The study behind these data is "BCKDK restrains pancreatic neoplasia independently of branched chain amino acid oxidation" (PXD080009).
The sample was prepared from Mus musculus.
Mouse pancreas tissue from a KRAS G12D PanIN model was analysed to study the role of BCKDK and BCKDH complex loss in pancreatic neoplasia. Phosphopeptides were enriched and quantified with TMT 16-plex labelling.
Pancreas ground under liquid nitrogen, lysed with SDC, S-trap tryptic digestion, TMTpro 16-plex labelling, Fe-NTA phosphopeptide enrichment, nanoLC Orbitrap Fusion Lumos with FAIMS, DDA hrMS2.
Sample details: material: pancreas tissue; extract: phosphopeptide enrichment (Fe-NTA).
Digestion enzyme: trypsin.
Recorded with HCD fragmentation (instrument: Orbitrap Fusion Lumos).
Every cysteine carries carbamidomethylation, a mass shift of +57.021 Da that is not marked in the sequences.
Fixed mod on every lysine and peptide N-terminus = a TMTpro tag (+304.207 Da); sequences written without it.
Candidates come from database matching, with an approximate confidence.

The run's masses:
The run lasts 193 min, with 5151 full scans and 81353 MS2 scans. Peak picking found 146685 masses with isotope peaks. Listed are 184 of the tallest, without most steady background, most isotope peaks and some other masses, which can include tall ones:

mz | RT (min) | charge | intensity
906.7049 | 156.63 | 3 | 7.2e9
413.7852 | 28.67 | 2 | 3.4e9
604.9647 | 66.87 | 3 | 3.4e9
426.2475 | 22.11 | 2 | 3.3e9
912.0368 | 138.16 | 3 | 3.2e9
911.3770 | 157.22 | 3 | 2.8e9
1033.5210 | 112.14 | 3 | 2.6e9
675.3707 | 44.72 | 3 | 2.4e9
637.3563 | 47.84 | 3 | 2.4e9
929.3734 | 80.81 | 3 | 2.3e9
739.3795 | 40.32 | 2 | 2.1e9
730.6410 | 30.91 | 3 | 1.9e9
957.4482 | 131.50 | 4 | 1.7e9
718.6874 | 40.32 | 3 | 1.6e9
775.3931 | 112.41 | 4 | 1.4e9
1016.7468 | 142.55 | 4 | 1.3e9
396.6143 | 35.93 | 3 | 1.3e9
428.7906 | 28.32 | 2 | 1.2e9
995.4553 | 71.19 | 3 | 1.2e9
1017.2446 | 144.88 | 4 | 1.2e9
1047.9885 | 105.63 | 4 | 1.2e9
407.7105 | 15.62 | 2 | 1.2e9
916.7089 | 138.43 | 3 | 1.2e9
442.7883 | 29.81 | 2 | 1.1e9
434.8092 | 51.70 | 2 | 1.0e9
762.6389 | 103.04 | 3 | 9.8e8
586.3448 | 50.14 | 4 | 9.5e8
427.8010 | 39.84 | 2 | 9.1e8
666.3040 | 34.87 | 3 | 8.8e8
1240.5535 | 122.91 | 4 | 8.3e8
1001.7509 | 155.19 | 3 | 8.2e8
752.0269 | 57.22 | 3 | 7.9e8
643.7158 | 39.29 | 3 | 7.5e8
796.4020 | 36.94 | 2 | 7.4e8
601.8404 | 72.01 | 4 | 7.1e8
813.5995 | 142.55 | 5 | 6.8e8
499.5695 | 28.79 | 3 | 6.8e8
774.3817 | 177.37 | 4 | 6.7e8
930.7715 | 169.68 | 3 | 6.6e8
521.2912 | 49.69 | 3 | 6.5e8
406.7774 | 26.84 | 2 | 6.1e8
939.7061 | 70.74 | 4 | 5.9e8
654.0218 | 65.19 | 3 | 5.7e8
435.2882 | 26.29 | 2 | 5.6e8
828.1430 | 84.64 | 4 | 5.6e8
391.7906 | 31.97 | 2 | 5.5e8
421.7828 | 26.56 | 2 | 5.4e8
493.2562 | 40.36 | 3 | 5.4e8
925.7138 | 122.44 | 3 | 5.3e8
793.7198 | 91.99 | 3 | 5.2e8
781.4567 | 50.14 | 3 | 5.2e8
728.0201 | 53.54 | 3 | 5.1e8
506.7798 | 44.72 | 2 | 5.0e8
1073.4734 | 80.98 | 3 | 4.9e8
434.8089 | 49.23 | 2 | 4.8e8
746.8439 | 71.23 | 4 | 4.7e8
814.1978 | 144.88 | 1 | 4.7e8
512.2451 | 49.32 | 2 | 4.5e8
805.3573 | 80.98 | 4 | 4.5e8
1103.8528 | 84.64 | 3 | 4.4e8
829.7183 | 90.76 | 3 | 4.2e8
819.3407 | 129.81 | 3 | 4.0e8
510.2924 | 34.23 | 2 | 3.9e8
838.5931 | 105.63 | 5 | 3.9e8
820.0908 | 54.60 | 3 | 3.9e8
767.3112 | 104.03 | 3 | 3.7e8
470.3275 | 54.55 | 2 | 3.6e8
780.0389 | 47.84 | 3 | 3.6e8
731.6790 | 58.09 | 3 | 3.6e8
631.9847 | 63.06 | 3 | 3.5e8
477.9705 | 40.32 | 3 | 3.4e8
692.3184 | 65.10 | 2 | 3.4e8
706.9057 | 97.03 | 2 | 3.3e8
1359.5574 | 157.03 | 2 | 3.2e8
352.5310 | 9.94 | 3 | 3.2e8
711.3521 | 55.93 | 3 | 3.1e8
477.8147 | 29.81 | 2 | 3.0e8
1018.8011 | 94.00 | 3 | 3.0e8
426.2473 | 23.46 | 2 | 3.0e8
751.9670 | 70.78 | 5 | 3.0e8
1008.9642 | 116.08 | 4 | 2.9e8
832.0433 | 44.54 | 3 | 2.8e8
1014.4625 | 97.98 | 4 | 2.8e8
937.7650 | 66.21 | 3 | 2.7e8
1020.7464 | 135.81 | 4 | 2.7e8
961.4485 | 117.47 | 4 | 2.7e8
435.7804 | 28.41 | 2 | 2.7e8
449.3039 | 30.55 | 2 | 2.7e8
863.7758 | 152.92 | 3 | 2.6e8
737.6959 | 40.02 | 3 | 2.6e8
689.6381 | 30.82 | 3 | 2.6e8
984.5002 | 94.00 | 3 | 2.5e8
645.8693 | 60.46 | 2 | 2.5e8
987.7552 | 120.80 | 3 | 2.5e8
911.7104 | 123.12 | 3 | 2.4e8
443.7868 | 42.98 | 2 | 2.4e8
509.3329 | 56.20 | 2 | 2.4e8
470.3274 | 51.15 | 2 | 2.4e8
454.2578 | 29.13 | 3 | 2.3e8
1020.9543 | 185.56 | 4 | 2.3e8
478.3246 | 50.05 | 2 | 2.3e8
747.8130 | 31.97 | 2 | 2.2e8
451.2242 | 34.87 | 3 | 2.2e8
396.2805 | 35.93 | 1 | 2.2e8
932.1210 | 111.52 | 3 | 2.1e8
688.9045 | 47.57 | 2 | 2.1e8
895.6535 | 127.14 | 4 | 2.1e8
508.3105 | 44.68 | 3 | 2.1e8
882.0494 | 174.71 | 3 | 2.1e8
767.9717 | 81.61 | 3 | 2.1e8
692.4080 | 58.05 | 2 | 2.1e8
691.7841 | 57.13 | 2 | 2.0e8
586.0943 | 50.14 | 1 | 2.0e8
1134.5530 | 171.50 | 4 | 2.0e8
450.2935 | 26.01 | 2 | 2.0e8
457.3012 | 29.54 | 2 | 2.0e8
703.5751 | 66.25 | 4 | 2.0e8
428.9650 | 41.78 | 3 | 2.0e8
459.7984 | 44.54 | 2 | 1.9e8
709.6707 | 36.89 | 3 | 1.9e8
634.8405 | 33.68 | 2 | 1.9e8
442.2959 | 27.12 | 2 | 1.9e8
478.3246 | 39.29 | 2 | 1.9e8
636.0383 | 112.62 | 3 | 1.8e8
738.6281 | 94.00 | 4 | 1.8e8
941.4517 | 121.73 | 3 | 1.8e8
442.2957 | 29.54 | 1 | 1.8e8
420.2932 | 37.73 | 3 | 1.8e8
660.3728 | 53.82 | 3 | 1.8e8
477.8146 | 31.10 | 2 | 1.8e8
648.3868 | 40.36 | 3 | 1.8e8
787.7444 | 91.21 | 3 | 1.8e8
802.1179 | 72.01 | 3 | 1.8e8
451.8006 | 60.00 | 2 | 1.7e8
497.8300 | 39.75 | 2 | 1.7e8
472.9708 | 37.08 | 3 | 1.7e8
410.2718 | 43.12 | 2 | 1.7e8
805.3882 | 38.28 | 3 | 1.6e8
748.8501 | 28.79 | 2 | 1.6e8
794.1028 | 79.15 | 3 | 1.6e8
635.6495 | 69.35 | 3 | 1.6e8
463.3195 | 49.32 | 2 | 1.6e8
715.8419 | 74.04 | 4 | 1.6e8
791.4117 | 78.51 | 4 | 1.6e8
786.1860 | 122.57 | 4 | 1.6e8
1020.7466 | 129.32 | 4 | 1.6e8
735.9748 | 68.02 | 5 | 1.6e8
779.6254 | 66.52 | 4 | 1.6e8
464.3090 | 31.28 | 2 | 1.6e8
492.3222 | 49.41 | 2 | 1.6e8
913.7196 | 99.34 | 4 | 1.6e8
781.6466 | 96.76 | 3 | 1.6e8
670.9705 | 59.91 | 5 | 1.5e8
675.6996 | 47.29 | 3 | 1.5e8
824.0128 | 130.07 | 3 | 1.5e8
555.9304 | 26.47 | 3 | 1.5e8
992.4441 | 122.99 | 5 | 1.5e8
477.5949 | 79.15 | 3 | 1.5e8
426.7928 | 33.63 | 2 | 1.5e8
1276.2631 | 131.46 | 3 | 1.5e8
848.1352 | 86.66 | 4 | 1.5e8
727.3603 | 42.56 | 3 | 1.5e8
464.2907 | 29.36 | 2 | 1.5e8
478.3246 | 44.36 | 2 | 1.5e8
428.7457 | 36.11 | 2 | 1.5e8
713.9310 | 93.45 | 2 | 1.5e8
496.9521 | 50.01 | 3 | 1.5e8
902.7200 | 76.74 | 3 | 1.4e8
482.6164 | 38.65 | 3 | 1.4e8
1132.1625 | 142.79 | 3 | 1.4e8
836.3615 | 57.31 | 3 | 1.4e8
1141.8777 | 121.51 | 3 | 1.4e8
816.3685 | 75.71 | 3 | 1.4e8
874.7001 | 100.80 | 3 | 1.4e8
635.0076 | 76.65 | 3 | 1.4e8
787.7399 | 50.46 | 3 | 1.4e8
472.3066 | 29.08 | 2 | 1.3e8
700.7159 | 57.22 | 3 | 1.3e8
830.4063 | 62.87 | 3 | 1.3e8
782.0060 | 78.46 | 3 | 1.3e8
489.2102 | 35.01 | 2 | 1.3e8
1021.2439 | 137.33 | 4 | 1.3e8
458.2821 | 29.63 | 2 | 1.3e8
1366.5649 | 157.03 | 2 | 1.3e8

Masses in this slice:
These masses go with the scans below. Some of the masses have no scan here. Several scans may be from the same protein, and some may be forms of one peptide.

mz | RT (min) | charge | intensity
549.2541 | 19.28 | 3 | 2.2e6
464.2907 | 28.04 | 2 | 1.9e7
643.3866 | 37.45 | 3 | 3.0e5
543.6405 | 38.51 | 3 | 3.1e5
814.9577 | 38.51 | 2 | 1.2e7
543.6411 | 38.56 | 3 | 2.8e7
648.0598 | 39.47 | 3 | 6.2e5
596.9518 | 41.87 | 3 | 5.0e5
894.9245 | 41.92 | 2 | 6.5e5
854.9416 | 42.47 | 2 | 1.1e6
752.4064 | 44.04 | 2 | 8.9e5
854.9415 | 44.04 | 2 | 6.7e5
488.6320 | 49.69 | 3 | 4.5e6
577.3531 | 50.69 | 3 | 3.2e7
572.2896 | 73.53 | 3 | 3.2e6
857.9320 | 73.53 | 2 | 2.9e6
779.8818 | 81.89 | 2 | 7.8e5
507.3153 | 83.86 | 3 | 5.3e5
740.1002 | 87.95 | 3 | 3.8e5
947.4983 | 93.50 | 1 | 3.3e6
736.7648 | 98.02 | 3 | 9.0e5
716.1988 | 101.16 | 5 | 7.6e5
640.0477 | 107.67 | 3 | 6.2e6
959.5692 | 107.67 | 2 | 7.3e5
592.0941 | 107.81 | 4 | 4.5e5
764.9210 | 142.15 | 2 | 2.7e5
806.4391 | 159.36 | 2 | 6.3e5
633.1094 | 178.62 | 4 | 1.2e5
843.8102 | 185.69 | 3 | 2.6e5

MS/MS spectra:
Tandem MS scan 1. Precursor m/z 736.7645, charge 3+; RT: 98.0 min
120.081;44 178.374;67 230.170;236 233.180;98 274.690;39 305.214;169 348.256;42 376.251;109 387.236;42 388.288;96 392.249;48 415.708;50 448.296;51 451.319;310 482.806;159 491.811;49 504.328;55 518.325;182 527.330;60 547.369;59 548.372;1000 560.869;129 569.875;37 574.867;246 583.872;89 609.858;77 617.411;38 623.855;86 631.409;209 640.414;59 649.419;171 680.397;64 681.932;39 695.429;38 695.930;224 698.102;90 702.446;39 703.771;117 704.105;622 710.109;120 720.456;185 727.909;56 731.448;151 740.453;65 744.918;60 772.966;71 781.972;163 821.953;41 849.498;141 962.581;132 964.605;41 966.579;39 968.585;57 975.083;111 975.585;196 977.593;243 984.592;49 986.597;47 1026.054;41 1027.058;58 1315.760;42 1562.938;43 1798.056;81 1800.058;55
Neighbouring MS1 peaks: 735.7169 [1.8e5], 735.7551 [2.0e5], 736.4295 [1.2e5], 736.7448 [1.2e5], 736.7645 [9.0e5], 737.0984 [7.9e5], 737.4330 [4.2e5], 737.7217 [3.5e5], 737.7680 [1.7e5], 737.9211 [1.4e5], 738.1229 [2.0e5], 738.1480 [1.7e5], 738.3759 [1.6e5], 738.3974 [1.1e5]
Proposed sequence: ASKS[Phospho]AILEATPK - very likely, 95%
Ions assigned: 274.69 is y2^2 | 305.21 is cleaved tag | 348.26 is a1 | 376.25 is b1 | 448.30 is b3^2 | 451.32 is y1 | 482.81 is b4-98^2 | 518.33 is b5-98^2 | 548.37 is y2 | 574.87 is b6-98^2 | 623.86 is b6^2 | 631.41 is y3-18 | 649.42 is y3 | 680.40 is b7^2 | 695.93 is b8-98^2 | 702.45 is y4-18 | 704.11 is p-98^3 | 720.46 is y4 | 731.45 is b9-98^2 | 744.92 is b8^2 | 781.97 is b10-98^2 | 821.95 is b10-18^2 | 849.50 is y5 | 962.58 is y6 | 964.61 is b4-98 | 1562.94 is b10-98

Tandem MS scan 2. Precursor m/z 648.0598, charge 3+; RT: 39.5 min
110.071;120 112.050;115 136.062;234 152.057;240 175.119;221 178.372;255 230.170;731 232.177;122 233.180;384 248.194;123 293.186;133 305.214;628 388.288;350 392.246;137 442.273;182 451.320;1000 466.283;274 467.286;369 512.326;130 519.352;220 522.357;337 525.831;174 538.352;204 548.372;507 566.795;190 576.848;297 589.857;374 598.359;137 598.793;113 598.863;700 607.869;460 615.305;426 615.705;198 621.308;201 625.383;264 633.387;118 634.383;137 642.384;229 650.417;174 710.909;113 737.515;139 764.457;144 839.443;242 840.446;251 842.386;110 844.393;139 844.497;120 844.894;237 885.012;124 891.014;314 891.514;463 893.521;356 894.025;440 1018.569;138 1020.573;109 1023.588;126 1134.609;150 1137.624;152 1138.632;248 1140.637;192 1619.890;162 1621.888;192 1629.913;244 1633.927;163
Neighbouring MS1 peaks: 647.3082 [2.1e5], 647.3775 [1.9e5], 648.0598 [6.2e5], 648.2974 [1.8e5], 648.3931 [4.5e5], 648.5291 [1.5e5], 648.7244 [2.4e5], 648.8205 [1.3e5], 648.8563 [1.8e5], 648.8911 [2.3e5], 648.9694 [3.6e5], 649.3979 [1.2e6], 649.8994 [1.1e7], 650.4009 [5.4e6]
Proposed sequence: KGQGAQNQAK - near certain, 99%
Ions assigned: 305.21 is cleaved tag | 451.32 is y1 | 522.36 is y2 | 525.83 is b5^2 | 589.86 is b6^2 | 633.39 is y3-17 | 642.38 is p-17^3 | 650.42 is y3 | 710.91 is b8^2 | 737.52 is b1 | 764.46 is y4 | 1020.57 is y7

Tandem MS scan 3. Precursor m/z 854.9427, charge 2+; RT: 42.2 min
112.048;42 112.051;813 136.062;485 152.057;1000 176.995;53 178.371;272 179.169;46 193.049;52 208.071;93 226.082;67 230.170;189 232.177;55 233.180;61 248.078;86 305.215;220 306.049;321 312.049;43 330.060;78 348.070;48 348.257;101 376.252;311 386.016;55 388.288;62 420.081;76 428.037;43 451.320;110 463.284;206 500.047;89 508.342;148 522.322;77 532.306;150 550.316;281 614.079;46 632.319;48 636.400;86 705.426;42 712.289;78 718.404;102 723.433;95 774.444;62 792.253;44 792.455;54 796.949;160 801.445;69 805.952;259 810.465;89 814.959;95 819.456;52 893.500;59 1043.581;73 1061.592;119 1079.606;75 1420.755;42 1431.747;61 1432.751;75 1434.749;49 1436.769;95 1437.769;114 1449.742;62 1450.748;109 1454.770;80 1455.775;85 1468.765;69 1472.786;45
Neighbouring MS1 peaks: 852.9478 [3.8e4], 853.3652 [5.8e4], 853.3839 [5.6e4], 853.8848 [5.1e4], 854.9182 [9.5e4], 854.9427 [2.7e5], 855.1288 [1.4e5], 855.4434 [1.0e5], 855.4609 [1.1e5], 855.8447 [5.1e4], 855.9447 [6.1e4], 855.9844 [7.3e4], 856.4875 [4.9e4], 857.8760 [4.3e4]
Proposed sequence: ASSPATS[Phospho]SQGK - toss-up, 60%; alternatively ASSPATSS[Phospho]QGK - long shot, 20%; alternatively ASSPAT[Phospho]SSQGK - long shot, 15%
Same sequence; the site is what is uncertain.
Ions assigned under the best match: 305.22 is cleaved tag | 348.26 is a1 | 376.25 is b1 | 451.32 is y1 | 463.28 is b2 | 508.34 is y2 | 522.32 is a3 | 532.31 is b3-18 | 550.32 is b3 | 636.40 is y3 | 705.43 is y4-18 | 718.40 is b5 | 723.43 is y4 | 792.46 is y5-98 | 801.45 is b6-18 | 805.95 is p-98^2 | 819.46 is b6 | 893.50 is y6-98 | 1061.59 is y8-98

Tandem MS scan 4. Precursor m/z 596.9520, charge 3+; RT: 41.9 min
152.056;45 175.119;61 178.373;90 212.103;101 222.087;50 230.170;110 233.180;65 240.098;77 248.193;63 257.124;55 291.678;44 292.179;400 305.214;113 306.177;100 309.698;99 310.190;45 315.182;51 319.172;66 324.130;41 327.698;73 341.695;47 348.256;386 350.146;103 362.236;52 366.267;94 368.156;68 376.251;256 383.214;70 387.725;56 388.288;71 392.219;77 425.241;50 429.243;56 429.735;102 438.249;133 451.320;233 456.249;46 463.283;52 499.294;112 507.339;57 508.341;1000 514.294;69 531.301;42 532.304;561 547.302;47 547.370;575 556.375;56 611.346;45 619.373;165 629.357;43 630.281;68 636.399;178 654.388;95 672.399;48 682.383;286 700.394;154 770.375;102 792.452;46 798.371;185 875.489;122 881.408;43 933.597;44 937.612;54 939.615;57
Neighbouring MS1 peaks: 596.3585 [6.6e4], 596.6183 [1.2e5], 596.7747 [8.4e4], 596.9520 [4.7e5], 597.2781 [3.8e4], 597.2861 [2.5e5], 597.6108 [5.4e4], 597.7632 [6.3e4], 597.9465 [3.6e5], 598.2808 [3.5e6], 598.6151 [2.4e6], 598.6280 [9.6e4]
Proposed sequence: ASS[Phospho]PATSS[Phospho]QGK - toss-up, 45%; alternatively ASS[Phospho]PATS[Phospho]SQGK - toss-up, 40%; alternatively ASS[Phospho]PAT[Phospho]SSQGK - long shot, 10%
Same sequence; the site is what is uncertain.
Ions assigned under the best match: 305.21 is cleaved tag | 310.19 is y3-17^2 | 348.26 is a1 | 376.25 is b1 | 451.32 is y1 | 463.28 is b2 | 508.34 is y2 | 531.30 is y8-98^2 | 532.30 is b3-98 | 619.37 is y3-17 | 629.36 is b4-98 | 630.28 is b3 | 636.40 is y3 | 700.39 is b5-98 | 770.38 is a5 | 792.45 is y5-98 | 798.37 is b5 | 881.41 is b6-18

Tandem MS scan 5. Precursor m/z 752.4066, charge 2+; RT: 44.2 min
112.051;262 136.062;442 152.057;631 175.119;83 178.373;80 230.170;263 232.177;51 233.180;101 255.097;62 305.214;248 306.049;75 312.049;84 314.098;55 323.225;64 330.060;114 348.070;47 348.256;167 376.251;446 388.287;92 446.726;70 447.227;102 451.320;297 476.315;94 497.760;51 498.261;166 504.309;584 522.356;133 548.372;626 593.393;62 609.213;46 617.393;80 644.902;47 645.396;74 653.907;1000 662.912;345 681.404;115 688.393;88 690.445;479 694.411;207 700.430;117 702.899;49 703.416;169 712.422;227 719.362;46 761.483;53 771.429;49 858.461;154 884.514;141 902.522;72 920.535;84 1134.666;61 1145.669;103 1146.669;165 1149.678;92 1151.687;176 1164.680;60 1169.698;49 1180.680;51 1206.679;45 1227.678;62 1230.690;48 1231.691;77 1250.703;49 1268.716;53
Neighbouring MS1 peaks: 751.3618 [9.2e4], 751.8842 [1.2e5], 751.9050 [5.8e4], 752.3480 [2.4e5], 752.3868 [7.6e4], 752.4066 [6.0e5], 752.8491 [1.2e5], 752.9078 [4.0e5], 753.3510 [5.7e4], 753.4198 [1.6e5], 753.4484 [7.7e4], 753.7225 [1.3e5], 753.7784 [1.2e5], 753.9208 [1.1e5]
Proposed sequence: AQPSTS[Phospho]PK - very likely, 90%; alternatively AQPST[Phospho]SPK - long shot, 5%
Same sequence; the site is what is uncertain.
Ions assigned under the best match: 305.21 is cleaved tag | 348.26 is a1 | 376.25 is b1 | 451.32 is y1 | 476.32 is a2 | 504.31 is b2 | 548.37 is y2 | 617.39 is y3-98 | 688.39 is b4 | 703.42 is p-98^2 | 771.43 is b5-18 | 858.46 is b6-98 | 902.52 is y6-98

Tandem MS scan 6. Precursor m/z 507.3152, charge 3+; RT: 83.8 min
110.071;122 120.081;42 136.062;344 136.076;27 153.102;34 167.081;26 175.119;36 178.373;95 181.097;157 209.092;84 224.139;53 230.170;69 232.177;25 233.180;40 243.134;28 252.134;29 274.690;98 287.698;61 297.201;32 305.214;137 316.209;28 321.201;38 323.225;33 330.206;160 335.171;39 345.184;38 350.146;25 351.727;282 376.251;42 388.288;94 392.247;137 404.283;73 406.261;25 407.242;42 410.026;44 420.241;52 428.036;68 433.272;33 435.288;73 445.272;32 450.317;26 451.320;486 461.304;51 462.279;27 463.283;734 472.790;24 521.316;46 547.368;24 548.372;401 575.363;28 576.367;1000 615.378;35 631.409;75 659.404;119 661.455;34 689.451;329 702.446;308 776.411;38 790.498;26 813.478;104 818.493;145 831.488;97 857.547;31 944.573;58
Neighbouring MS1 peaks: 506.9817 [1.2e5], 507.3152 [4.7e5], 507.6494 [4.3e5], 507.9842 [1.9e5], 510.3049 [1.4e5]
Relative to scan 1, the neutral mass is about 688.35 Da lighter. Recurring here: scan 1's y1, y2 and y2^2.
Proposed sequence: SAILEAT[Dehydrated]PK - very likely, 90%
Ions assigned: 153.10 is internal T[Dehydrated]P-28 | 181.10 is internal T[Dehydrated]P | 243.13 is internal LE | 252.13 is internal AT[Dehydrated]P | 274.69 is y2^2 | 305.21 is cleaved tag | 316.21 is y3^2 | 351.73 is y4^2 | 392.25 is b1 | 407.24 is y5-18^2 | 435.29 is a2 | 445.27 is b2-18 | 451.32 is y1 | 463.28 is b2 | 472.79 is y6^2 | 548.37 is y2 | 576.37 is b3 | 631.41 is y3 | 661.46 is a4 | 689.45 is b4 | 702.45 is y4 | 790.50 is a5 | 813.48 is y5-18 | 818.49 is b5 | 831.49 is y5 | 944.57 is y6

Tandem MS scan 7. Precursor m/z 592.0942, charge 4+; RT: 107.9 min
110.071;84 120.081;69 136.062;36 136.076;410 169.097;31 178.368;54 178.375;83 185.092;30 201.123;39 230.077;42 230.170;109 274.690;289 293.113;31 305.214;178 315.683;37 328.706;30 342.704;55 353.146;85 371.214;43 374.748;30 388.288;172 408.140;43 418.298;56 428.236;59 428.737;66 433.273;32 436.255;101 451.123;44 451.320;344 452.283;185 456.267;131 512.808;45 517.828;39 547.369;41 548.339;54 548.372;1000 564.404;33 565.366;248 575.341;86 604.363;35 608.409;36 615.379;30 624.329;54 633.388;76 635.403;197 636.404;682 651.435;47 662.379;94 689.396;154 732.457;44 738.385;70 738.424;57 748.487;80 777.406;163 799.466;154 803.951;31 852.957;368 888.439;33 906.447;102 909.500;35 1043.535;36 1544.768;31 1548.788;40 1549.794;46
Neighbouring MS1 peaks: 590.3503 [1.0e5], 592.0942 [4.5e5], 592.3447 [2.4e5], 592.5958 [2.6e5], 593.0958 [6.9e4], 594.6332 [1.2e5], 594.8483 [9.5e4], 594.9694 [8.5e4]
Proposed sequence: FLAYEDKNDIPK - near certain, 99%
Ions assigned: 120.08 is F immonium | 136.08 is Y immonium | 230.08 is internal ND | 274.69 is y2^2 | 293.11 is internal YE | 305.21 is cleaved tag | 408.14 is internal YED | 451.32 is y1 | 452.28 is b1 | 548.34 is internal DK | 548.37 is y2 | 565.37 is b2 | 608.41 is a3 | 636.40 is b3 | 662.38 is internal DKN | 738.42 is b7^2 | 777.41 is internal DKND | 799.47 is b4 | 852.96 is b9^2 | 909.50 is b10^2 | 1043.54 is b6

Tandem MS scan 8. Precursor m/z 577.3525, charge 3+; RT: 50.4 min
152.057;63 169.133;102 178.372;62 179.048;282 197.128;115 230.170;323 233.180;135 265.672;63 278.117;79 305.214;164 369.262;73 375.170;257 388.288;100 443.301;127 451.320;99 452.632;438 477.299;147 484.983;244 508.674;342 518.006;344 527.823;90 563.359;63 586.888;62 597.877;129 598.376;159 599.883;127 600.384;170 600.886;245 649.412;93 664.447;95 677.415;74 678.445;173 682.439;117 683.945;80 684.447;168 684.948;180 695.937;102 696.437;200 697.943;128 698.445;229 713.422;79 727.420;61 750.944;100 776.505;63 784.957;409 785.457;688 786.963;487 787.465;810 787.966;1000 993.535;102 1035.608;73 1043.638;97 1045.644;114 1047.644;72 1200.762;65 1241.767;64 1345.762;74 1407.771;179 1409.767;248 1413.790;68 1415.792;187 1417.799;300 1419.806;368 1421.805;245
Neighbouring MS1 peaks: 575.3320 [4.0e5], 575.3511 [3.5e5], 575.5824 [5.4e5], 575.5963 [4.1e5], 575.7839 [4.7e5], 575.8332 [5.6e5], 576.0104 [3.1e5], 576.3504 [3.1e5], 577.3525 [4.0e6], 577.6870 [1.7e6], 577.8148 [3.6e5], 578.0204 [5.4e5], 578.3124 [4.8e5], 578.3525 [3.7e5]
Proposed sequence: KKGEPVC - very likely, 90%
Ions assigned: 179.05 is y1 | 278.12 is y2 | 305.21 is cleaved tag | 369.26 is b1^2 | 375.17 is y3 | 678.45 is b4^2 | 776.51 is b6^2 | 993.54 is y6

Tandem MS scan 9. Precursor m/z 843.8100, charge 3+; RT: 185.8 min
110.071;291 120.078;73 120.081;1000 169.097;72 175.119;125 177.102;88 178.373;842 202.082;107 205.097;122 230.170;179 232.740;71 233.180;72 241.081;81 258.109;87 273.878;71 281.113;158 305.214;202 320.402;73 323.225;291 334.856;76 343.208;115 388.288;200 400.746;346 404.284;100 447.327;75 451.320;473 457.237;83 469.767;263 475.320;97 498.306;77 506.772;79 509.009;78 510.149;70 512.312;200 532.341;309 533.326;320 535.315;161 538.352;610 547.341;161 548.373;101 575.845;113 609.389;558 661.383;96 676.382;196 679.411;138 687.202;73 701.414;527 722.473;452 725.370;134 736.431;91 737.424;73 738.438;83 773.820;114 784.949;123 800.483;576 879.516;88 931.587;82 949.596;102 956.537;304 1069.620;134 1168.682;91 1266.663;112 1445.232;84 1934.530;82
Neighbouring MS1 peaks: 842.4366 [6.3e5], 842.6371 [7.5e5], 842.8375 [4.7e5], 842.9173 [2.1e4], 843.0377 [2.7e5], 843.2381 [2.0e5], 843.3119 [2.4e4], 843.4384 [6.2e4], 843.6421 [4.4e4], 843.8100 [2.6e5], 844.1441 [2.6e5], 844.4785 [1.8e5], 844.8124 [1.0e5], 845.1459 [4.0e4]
Proposed sequence: VEPAVSS[Phospho]IVNSIQVLASK - toss-up, 60%; alternatively VEPAVS[Phospho]SIVNSIQVLASK - toss-up, 40%
Same sequence; the site is what is uncertain.
Ions assigned under the best match: 305.21 is cleaved tag | 404.28 is b1 | 451.32 is y1 | 533.33 is b2 | 538.35 is y2 | 609.39 is y3 | 701.41 is b4 | 722.47 is y4 | 800.48 is b5 | 931.59 is y6-18 | 949.60 is y6 | 956.54 is b7-98 | 1069.62 is b8-98 | 1168.68 is b9-98 | 1266.66 is b9

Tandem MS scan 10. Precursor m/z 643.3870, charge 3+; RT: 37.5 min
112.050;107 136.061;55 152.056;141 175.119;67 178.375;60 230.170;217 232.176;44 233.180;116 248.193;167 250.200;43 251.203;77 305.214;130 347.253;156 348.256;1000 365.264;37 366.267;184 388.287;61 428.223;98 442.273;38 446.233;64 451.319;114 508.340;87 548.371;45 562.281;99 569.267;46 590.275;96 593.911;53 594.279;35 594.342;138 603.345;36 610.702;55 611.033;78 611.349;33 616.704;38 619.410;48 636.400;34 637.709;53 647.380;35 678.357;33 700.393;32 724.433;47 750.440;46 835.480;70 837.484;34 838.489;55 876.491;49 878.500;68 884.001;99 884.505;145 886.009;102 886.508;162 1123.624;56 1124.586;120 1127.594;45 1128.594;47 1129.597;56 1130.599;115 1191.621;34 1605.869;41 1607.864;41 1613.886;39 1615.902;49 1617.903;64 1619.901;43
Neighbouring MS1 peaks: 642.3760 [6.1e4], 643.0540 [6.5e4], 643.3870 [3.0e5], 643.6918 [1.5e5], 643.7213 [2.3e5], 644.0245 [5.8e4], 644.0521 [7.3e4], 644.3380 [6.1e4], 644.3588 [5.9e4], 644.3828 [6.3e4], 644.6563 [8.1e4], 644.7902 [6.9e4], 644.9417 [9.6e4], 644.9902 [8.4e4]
Proposed sequence: KGQGAQNQGK - very likely, 90%
Ions assigned: 305.21 is cleaved tag | 451.32 is y1 | 508.34 is y2 | 636.40 is y3 | 637.71 is p-17^3 | 750.44 is y4 | 878.50 is y5

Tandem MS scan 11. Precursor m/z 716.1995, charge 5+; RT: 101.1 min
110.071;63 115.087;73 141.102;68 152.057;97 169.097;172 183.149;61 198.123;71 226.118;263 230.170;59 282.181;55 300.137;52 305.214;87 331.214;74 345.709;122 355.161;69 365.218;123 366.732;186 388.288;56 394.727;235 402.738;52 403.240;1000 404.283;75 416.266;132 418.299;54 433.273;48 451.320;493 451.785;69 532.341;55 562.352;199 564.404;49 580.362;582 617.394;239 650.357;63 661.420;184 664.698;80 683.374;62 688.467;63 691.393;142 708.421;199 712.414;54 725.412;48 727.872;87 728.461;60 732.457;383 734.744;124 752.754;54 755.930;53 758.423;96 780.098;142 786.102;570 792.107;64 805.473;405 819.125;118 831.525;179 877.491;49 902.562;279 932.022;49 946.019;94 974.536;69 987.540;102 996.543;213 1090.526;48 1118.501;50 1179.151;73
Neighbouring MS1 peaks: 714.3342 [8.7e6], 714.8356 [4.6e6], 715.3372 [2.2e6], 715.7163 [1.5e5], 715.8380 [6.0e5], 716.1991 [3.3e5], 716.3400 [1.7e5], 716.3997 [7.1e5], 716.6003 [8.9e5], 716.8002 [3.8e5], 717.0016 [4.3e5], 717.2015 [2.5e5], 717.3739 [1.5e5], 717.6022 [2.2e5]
Proposed sequence: VSAVAVAPTSVHSSVGHTPIATVPAMPQEK - near certain, 99%
Ions assigned: 110.07 is H immonium | 141.10 is internal AP-28 | 169.10 is internal AP | 198.12 is internal PQ-28 | 226.12 is internal PQ | 282.18 is internal PIA | 300.14 is internal PAM | 305.21 is cleaved tag | 345.71 is y3-18^2 | 355.16 is internal PQE | 394.73 is y4-17^2 | 403.24 is y4^2 | 404.28 is b1 | 451.32 is y1 | 562.35 is b3 | 580.36 is y2 | 661.42 is b4 | 664.70 is b18^3 | 691.39 is y3-17 | 708.42 is y3 | 712.41 is b12^2 | 732.46 is b5 | 734.74 is b20^3 | 755.93 is b13^2 | 758.42 is b21^3 | 792.11 is b22^3 | 805.47 is y4 | 831.53 is b6 | 877.49 is b16^2 | 902.56 is b7 | 946.02 is b17^2 | 987.54 is b18-18^2 | 996.54 is b18^2

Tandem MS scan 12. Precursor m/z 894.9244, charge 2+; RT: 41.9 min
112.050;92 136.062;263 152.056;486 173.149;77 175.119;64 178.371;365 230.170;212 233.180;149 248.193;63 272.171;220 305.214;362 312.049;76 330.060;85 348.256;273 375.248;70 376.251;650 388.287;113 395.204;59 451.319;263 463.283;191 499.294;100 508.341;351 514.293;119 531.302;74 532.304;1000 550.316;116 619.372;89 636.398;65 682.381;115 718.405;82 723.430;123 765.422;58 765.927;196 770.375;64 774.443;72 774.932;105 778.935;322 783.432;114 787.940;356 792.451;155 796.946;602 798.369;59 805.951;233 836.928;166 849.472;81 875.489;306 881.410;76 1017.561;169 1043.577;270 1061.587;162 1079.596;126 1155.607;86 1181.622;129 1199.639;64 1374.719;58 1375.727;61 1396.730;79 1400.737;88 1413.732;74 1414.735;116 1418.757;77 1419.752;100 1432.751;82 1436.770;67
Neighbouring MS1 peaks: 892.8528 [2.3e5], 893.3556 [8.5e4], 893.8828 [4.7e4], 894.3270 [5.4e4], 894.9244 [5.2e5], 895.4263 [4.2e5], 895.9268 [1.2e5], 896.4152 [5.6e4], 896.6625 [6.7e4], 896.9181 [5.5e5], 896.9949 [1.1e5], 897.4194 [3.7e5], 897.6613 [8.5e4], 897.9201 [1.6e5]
Proposed sequence: ASS[Phospho]PATS[Phospho]SQGK - very likely, 85%; alternatively ASS[Phospho]PAT[Phospho]SSQGK - long shot, 10%
Same sequence; the site is what is uncertain.
Ions assigned under the best match: 305.21 is cleaved tag | 348.26 is a1 | 376.25 is b1 | 451.32 is y1 | 463.28 is b2 | 508.34 is y2 | 531.30 is y8-98^2 | 532.30 is b3-98 | 619.37 is y3-17 | 636.40 is y3 | 723.43 is y4 | 770.38 is a5 | 792.45 is y5-98 | 798.37 is b5 | 881.41 is b6-18 | 1061.59 is y8-98

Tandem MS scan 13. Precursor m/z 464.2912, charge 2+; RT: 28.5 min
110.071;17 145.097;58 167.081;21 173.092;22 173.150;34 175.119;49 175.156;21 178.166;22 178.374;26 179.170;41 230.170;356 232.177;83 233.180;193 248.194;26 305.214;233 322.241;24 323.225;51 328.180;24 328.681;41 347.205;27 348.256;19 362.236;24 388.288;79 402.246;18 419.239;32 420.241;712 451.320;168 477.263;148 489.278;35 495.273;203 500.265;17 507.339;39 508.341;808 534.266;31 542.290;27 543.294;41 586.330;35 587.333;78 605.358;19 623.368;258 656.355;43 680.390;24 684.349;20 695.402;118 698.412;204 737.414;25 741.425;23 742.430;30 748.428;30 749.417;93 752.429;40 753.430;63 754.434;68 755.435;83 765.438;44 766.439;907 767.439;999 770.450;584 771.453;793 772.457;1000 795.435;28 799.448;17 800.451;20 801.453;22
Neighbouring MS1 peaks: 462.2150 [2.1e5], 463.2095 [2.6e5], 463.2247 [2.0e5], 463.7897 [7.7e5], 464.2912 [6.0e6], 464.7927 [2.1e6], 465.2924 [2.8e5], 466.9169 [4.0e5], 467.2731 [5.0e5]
Proposed sequence: not identified

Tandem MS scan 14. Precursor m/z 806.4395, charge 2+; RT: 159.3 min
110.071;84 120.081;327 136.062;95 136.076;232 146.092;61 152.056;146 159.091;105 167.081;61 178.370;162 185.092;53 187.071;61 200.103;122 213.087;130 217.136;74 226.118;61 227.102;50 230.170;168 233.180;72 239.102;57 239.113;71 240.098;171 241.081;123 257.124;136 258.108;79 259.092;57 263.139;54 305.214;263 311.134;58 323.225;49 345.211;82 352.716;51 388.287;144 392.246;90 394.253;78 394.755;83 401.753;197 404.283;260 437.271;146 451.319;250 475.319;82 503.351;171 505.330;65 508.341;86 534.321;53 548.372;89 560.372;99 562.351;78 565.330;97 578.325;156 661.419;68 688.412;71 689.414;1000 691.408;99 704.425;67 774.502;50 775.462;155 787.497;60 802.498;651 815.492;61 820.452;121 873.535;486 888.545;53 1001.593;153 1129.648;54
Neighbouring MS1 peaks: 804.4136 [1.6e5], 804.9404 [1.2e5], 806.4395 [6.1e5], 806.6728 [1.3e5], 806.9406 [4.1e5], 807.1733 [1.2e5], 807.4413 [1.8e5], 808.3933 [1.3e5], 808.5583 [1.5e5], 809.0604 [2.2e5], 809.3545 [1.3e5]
Proposed sequence: VVGELAQQMIGY - near certain, 99%
Ions assigned: 136.08 is Y immonium | 239.10 is y2 | 305.21 is cleaved tag | 404.28 is b1 | 503.35 is b2 | 560.37 is b3 | 661.42 is a4 | 689.41 is b4 | 774.50 is a5 | 802.50 is b5 | 873.54 is b6 | 1001.59 is b7 | 1129.65 is b8

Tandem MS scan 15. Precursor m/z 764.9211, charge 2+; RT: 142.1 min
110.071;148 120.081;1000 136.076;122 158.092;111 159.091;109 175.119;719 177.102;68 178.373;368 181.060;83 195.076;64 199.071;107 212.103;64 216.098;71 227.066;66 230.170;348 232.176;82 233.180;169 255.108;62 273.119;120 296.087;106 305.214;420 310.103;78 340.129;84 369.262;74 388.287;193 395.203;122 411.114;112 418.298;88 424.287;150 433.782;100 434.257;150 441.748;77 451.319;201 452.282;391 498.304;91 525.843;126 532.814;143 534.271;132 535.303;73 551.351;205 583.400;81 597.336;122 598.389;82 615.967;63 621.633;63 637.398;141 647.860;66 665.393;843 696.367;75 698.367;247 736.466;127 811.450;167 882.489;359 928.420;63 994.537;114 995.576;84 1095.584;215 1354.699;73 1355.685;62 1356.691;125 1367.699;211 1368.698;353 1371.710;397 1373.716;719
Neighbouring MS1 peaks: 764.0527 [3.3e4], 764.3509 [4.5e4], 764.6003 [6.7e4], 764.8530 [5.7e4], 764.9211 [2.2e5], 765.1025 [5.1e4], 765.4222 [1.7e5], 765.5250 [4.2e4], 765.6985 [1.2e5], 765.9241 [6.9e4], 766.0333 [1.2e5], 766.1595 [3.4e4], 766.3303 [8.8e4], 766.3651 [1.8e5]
Proposed sequence: ETYLAILMDR - near certain, 99%
Ions assigned: 136.08 is Y immonium | 158.09 is y1-17 | 175.12 is y1 | 273.12 is y2-17 | 305.21 is cleaved tag | 434.26 is b1 | 534.27 is y4 | 535.30 is b2 | 698.37 is b3 | 811.45 is b4 | 882.49 is b5 | 994.54 is y8 | 995.58 is b6 | 1095.58 is y9

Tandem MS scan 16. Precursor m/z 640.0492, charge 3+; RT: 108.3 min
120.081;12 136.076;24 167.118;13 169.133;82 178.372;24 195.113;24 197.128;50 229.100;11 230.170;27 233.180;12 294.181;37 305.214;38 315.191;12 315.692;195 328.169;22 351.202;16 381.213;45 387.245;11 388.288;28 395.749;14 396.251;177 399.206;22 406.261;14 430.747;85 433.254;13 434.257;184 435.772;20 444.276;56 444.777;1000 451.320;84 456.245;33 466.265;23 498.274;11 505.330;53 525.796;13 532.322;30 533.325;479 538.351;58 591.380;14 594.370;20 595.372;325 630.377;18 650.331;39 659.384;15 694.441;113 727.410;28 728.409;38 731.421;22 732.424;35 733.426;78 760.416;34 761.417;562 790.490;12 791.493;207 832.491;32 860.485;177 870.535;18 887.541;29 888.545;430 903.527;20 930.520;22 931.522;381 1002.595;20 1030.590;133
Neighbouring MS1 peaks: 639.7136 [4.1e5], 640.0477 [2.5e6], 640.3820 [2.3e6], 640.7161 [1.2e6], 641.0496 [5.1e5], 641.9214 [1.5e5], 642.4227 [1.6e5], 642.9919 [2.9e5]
Proposed sequence: EVPMVAVPPVGSK - near certain, 99%
Ions assigned: 167.12 is internal PP-28 | 169.13 is internal VP-28 | 195.11 is internal PP | 197.13 is internal VP | 229.10 is internal PM | 294.18 is internal VPP | 305.21 is cleaved tag | 328.17 is internal VPM | 351.20 is internal PPVG | 387.25 is y5-18^2 | 396.25 is y5^2 | 399.21 is internal PMVA | 406.26 is a1 | 434.26 is b1 | 435.77 is y6-18^2 | 444.78 is y6^2 | 451.32 is y1 | 498.27 is internal PMVAV | 505.33 is a2 | 533.33 is b2 | 538.35 is y2 | 595.37 is y3 | 630.38 is b3 | 694.44 is y4 | 733.43 is a4 | 761.42 is b4 | 791.49 is y5 | 832.49 is a5 | 860.49 is b5 | 870.54 is y6-18 | 888.55 is y6 | 903.53 is a6 | 931.52 is b6 | 1002.60 is a7 | 1030.59 is b7

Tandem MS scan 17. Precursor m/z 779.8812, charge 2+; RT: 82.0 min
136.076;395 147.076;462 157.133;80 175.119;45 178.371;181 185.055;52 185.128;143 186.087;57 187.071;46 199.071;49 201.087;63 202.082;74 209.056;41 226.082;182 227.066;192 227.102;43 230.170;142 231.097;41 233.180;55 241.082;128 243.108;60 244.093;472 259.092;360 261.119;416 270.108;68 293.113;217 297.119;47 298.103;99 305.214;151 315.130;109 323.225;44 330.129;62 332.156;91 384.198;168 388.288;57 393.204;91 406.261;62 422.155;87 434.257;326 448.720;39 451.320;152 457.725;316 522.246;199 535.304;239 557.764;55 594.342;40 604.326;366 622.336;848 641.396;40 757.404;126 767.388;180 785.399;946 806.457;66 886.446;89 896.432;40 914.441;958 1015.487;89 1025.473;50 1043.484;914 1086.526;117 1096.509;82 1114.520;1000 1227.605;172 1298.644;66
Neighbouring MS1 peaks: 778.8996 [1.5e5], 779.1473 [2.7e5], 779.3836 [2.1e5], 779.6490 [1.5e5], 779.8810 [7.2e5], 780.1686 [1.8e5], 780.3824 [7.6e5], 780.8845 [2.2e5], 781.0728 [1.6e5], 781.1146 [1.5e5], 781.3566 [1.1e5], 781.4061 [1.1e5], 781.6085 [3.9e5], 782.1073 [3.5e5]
Proposed sequence: ETSYEEALANQ - near certain, 99%
Ions assigned: 136.08 is Y immonium | 147.08 is y1 | 157.13 is internal AL-28 | 185.13 is internal AL | 186.09 is internal AN | 201.09 is internal EA | 231.10 is internal EE-28 | 241.08 is internal EE-18 | 243.11 is y2-18 | 244.09 is y2-17 | 259.09 is internal EE | 261.12 is y2 | 293.11 is internal YE | 305.21 is cleaved tag | 315.13 is y3-17 | 330.13 is internal EEA | 332.16 is y3 | 406.26 is a1 | 422.16 is internal YEE | 434.26 is b1 | 535.30 is b2 | 594.34 is a3 | 604.33 is b3-18 | 622.34 is b3 | 757.40 is a4 | 767.39 is b4-18 | 785.40 is b4 | 886.45 is a5 | 896.43 is b5-18 | 914.44 is b5 | 1015.49 is a6 | 1025.47 is b6-18 | 1043.48 is b6 | 1086.53 is a7 | 1096.51 is b7-18 | 1114.52 is b7 | 1227.61 is b8 | 1298.64 is b9

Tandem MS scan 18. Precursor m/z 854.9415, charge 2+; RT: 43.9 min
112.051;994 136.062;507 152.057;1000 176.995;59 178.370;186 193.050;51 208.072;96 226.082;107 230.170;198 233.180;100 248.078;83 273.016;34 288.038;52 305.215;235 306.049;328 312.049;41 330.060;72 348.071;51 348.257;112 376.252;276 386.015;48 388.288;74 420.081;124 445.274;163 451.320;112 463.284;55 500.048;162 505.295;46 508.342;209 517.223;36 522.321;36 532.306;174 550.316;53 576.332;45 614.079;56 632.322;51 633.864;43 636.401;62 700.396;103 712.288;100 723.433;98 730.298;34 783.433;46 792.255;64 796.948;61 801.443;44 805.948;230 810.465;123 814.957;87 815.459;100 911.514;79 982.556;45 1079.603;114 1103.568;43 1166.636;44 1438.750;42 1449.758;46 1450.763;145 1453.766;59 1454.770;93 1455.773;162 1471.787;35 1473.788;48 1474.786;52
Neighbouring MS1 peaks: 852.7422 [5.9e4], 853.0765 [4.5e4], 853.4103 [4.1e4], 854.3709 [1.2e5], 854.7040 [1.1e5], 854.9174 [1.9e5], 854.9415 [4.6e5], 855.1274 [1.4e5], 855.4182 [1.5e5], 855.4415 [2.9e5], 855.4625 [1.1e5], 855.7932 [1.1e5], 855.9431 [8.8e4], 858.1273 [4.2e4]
Against scan 12, this peptide measures about 79.97 Da lighter. The peaks in common include that scan's b1, b2, y1, y2, y3 and y4.
Proposed sequence: ASS[Phospho]PATSSQGK - likely, 80%; alternatively AS[Phospho]SPATSSQGK - long shot, 20%
Same sequence; the site is what is uncertain.
Ions assigned under the best match: 305.22 is cleaved tag | 348.26 is a1 | 376.25 is b1 | 445.27 is b2-18 | 451.32 is y1 | 463.28 is b2 | 508.34 is y2 | 532.31 is b3-98 | 636.40 is y3 | 700.40 is b5-98 | 723.43 is y4 | 801.44 is b6-98 | 805.95 is p-98^2 | 810.47 is y5 | 911.51 is y6 | 982.56 is y7 | 1079.60 is y8 | 1103.57 is b9-98

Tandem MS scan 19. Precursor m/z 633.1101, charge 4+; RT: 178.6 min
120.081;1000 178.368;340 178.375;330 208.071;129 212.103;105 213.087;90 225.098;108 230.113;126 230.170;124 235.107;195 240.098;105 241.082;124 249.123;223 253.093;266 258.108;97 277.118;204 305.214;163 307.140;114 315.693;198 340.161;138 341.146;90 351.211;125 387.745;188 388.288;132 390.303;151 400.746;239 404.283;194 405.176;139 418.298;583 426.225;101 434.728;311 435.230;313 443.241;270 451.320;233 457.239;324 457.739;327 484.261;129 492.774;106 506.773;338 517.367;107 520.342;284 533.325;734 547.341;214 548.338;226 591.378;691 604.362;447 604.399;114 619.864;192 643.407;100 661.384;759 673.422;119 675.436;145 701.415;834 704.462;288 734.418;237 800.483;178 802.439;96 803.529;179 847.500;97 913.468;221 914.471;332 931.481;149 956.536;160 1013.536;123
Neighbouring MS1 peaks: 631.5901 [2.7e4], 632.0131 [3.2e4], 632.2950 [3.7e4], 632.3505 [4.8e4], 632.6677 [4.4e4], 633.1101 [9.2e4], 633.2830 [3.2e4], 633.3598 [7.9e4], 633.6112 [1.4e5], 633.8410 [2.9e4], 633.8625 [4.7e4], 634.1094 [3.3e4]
Proposed sequence: VEPAVSSIVNSIQVLAS[Phospho]K - near certain, 99%
Ions assigned: 305.21 is cleaved tag | 404.28 is b1 | 451.32 is y1 | 506.77 is y6-17^2 | 520.34 is y2-98 | 533.33 is b2 | 591.38 is y3-98 | 673.42 is a4 | 701.42 is b4 | 704.46 is y4-98 | 800.48 is b5 | 802.44 is y4 | 803.53 is y5-98 | 956.54 is b7-18

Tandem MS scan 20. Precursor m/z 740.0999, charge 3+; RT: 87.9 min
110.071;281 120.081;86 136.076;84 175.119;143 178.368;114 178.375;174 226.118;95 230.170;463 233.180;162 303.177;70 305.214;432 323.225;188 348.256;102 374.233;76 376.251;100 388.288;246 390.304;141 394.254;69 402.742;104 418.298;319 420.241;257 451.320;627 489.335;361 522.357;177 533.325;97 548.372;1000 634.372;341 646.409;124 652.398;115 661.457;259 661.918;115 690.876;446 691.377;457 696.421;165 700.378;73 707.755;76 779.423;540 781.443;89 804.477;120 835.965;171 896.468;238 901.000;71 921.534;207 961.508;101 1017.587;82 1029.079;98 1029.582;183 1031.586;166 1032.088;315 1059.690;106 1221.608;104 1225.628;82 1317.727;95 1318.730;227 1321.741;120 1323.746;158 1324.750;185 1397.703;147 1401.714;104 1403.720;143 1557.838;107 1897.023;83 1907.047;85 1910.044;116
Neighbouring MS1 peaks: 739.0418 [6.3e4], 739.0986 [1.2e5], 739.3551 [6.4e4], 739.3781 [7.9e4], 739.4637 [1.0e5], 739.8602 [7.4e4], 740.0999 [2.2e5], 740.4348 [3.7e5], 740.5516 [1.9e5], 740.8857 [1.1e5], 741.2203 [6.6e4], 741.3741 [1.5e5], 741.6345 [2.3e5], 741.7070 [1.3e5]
Against scan 7, the neutral mass is about 147.07 Da lighter. Recurring here: scan 7's y1 and y2. Moved by the same mass, divided by the ion's charge: scan 7's b2 to 418.30 (b1 here), b3 to 489.34 (b2 here), b4 to 652.40 (b3 here), b6 to 896.47 (b5 here), b9^2 to 779.42 (b8^2 here).
Proposed sequence: LAYEDKNDIPK - near certain, 99%
Ions assigned: 136.08 is Y immonium | 305.21 is cleaved tag | 390.30 is a1 | 418.30 is b1 | 451.32 is y1 | 489.34 is b2 | 548.37 is y2 | 652.40 is b3 | 661.46 is y3 | 661.92 is y6^2 | 779.42 is b8^2 | 781.44 is b4 | 835.97 is b9^2 | 896.47 is b5 | 901.00 is y10^2 | 1557.84 is b8

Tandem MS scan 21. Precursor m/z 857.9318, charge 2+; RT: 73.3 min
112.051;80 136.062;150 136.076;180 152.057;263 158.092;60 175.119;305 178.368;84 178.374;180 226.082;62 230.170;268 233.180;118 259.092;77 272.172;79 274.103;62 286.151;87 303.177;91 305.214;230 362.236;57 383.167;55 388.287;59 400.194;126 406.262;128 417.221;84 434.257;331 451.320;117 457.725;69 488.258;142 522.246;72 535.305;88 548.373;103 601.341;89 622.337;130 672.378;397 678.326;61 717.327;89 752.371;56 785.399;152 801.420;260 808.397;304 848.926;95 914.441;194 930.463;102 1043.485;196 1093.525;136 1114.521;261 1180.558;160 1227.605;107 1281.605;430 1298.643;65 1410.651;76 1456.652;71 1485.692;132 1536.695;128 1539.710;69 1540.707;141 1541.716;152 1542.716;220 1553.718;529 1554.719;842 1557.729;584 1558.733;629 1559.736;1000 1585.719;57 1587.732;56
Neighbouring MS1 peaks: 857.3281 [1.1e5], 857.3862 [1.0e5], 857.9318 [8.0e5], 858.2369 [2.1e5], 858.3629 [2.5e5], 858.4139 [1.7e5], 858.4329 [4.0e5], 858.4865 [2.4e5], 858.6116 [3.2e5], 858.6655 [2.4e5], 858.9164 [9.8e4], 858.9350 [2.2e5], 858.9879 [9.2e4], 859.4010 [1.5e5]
Relative to scan 17, this peptide measures about 156.10 Da heavier. The peaks in common include that scan's b2, b3, b4, b5, b6, b7, b8 and b9. Moved by the same mass: scan 17's y1 to 303.18 (y2 here), y2 to 417.22 (y3 here), y3 to 488.26 (y4 here).
Proposed sequence: ETSYEEALANQR - near certain, 99%
Ions assigned: 136.08 is Y immonium | 158.09 is y1-17 | 175.12 is y1 | 286.15 is y2-17 | 303.18 is y2 | 305.21 is cleaved tag | 400.19 is y3-17 | 406.26 is a1 | 417.22 is y3 | 434.26 is b1 | 488.26 is y4 | 535.31 is b2 | 601.34 is y5 | 622.34 is b3 | 672.38 is y6 | 785.40 is b4 | 801.42 is y7 | 848.93 is p-18^2 | 914.44 is b5 | 930.46 is y8 | 1043.49 is b6 | 1093.53 is y9 | 1114.52 is b7 | 1180.56 is y10 | 1227.61 is b8 | 1281.61 is y11 | 1298.64 is b9

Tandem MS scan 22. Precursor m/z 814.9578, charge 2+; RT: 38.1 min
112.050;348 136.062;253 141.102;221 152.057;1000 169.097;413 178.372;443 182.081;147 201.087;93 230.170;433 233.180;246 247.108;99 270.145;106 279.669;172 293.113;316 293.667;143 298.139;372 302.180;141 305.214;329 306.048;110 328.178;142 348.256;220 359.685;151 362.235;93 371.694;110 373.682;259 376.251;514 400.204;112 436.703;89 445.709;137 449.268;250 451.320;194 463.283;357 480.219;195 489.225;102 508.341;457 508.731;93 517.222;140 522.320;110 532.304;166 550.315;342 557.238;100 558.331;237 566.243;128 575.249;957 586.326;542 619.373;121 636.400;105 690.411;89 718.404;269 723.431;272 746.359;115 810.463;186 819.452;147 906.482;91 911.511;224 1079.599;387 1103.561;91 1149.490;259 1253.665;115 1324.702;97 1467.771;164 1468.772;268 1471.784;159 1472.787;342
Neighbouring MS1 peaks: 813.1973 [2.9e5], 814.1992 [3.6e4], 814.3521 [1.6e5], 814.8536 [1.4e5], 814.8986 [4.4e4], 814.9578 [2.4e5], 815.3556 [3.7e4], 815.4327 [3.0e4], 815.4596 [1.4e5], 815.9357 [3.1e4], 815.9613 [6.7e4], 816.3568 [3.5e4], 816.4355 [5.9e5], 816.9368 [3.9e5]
Compared with scan 12, this peptide measures about 159.93 Da lighter. Shared peaks include that scan's b1, b2, y1, y2, y3 and y4.
Proposed sequence: ASSPATSSQGK - near certain, 99%
Ions assigned: 270.15 is internal PAT | 305.21 is cleaved tag | 348.26 is a1 | 376.25 is b1 | 451.32 is y1 | 463.28 is b2 | 508.34 is y2 | 522.32 is a3 | 532.30 is b3-18 | 550.32 is b3 | 619.37 is y3-17 | 636.40 is y3 | 690.41 is a5 | 718.40 is b5 | 723.43 is y4 | 810.46 is y5 | 819.45 is b6 | 906.48 is b7 | 911.51 is y6 | 1079.60 is y8 | 1103.56 is b9-18 | 1253.67 is y10

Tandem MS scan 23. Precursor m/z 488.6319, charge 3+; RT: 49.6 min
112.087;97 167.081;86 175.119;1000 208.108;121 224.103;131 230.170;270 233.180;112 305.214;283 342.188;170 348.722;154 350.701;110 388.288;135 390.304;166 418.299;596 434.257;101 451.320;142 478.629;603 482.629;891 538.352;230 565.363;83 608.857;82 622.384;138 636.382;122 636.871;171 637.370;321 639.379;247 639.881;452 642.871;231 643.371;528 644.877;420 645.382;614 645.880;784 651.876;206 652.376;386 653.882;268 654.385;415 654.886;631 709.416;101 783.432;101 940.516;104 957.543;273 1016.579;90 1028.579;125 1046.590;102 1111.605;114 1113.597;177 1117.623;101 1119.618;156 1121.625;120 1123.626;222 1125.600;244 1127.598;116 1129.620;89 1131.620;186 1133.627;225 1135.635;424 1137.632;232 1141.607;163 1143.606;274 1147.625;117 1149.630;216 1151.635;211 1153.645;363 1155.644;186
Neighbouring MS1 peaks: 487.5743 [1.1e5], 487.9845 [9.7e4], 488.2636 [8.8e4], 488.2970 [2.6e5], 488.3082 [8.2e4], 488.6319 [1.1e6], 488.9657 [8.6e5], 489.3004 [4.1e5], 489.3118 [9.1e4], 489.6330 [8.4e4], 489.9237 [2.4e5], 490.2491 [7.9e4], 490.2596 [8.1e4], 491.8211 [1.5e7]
Proposed sequence: no reliable match

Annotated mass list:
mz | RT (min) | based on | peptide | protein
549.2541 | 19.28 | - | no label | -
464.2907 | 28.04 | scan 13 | no label | -
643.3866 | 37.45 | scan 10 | KGQGAQNQGK | a variant or close relative of Rrbp1
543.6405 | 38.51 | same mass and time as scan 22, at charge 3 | ASSPATSSQGK | Rrbp1
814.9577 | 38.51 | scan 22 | ASSPATSSQGK | Rrbp1
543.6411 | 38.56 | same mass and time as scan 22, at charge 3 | ASSPATSSQGK | Rrbp1
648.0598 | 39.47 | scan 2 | KGQGAQNQAK | Rrbp1
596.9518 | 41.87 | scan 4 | ASS[Phospho]PATSS[Phospho]QGK (site uncertain) | Rrbp1
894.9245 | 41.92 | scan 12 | ASS[Phospho]PATS[Phospho]SQGK (site uncertain) | Rrbp1
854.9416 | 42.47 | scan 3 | ASSPATS[Phospho]SQGK (site uncertain) | Rrbp1
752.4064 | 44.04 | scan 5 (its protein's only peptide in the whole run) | AQPSTS[Phospho]PK (site uncertain) | Znf622 (rests on one peptide)
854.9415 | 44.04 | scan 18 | ASS[Phospho]PATSSQGK (site uncertain) | Rrbp1
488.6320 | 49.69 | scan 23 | no label | -
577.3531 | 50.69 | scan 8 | KKGEPVC | a variant or close relative of Rrbp1
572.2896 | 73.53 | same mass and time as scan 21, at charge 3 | ETSYEEALANQR | Rrbp1
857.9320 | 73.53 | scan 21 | ETSYEEALANQR | Rrbp1
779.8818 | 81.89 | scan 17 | ETSYEEALANQ | Rrbp1
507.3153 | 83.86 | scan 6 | SAILEAT[Dehydrated]PK | Rrbp1
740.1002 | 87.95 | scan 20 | LAYEDKNDIPK | Glo1
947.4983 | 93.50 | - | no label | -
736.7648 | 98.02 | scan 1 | ASKS[Phospho]AILEATPK | Rrbp1
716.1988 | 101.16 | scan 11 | VSAVAVAPTSVHSSVGHTPIATVPAMPQEK | Rrbp1
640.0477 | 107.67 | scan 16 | EVPMVAVPPVGSK | Rrbp1
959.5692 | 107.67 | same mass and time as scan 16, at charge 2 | EVPMVAVPPVGSK | Rrbp1
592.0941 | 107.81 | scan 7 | FLAYEDKNDIPK | Glo1
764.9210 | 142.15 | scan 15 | ETYLAILMDR | Suclg2
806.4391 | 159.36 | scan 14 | VVGELAQQMIGY | Suclg2
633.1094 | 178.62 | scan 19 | VEPAVSSIVNSIQVLAS[Phospho]K | Rrbp1
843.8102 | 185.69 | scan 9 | VEPAVSS[Phospho]IVNSIQVLASK (site uncertain) | Rrbp1

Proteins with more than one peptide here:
- Scans 1, 2, 3, 4, 6, 8, 9, 10, 11, 12, 16, 17, 18, 19, 21 and 22: 11 peptides of Ribosome-binding protein 1 (Rrbp1, Q99PL5) or of its close relatives.
- Scans 7 and 20: 2 peptides of Lactoylglutathione lyase (Glo1, Q9CPU0). These scans cover residues 72-83 of its 184 residues.
- Scans 14 and 15: 2 peptides of Succinate--CoA ligase [GDP-forming] subunit beta, mitochondrial (Suclg2, Q9Z2I8). These scans cover residues 113-124 and 152-161 of its 433 residues.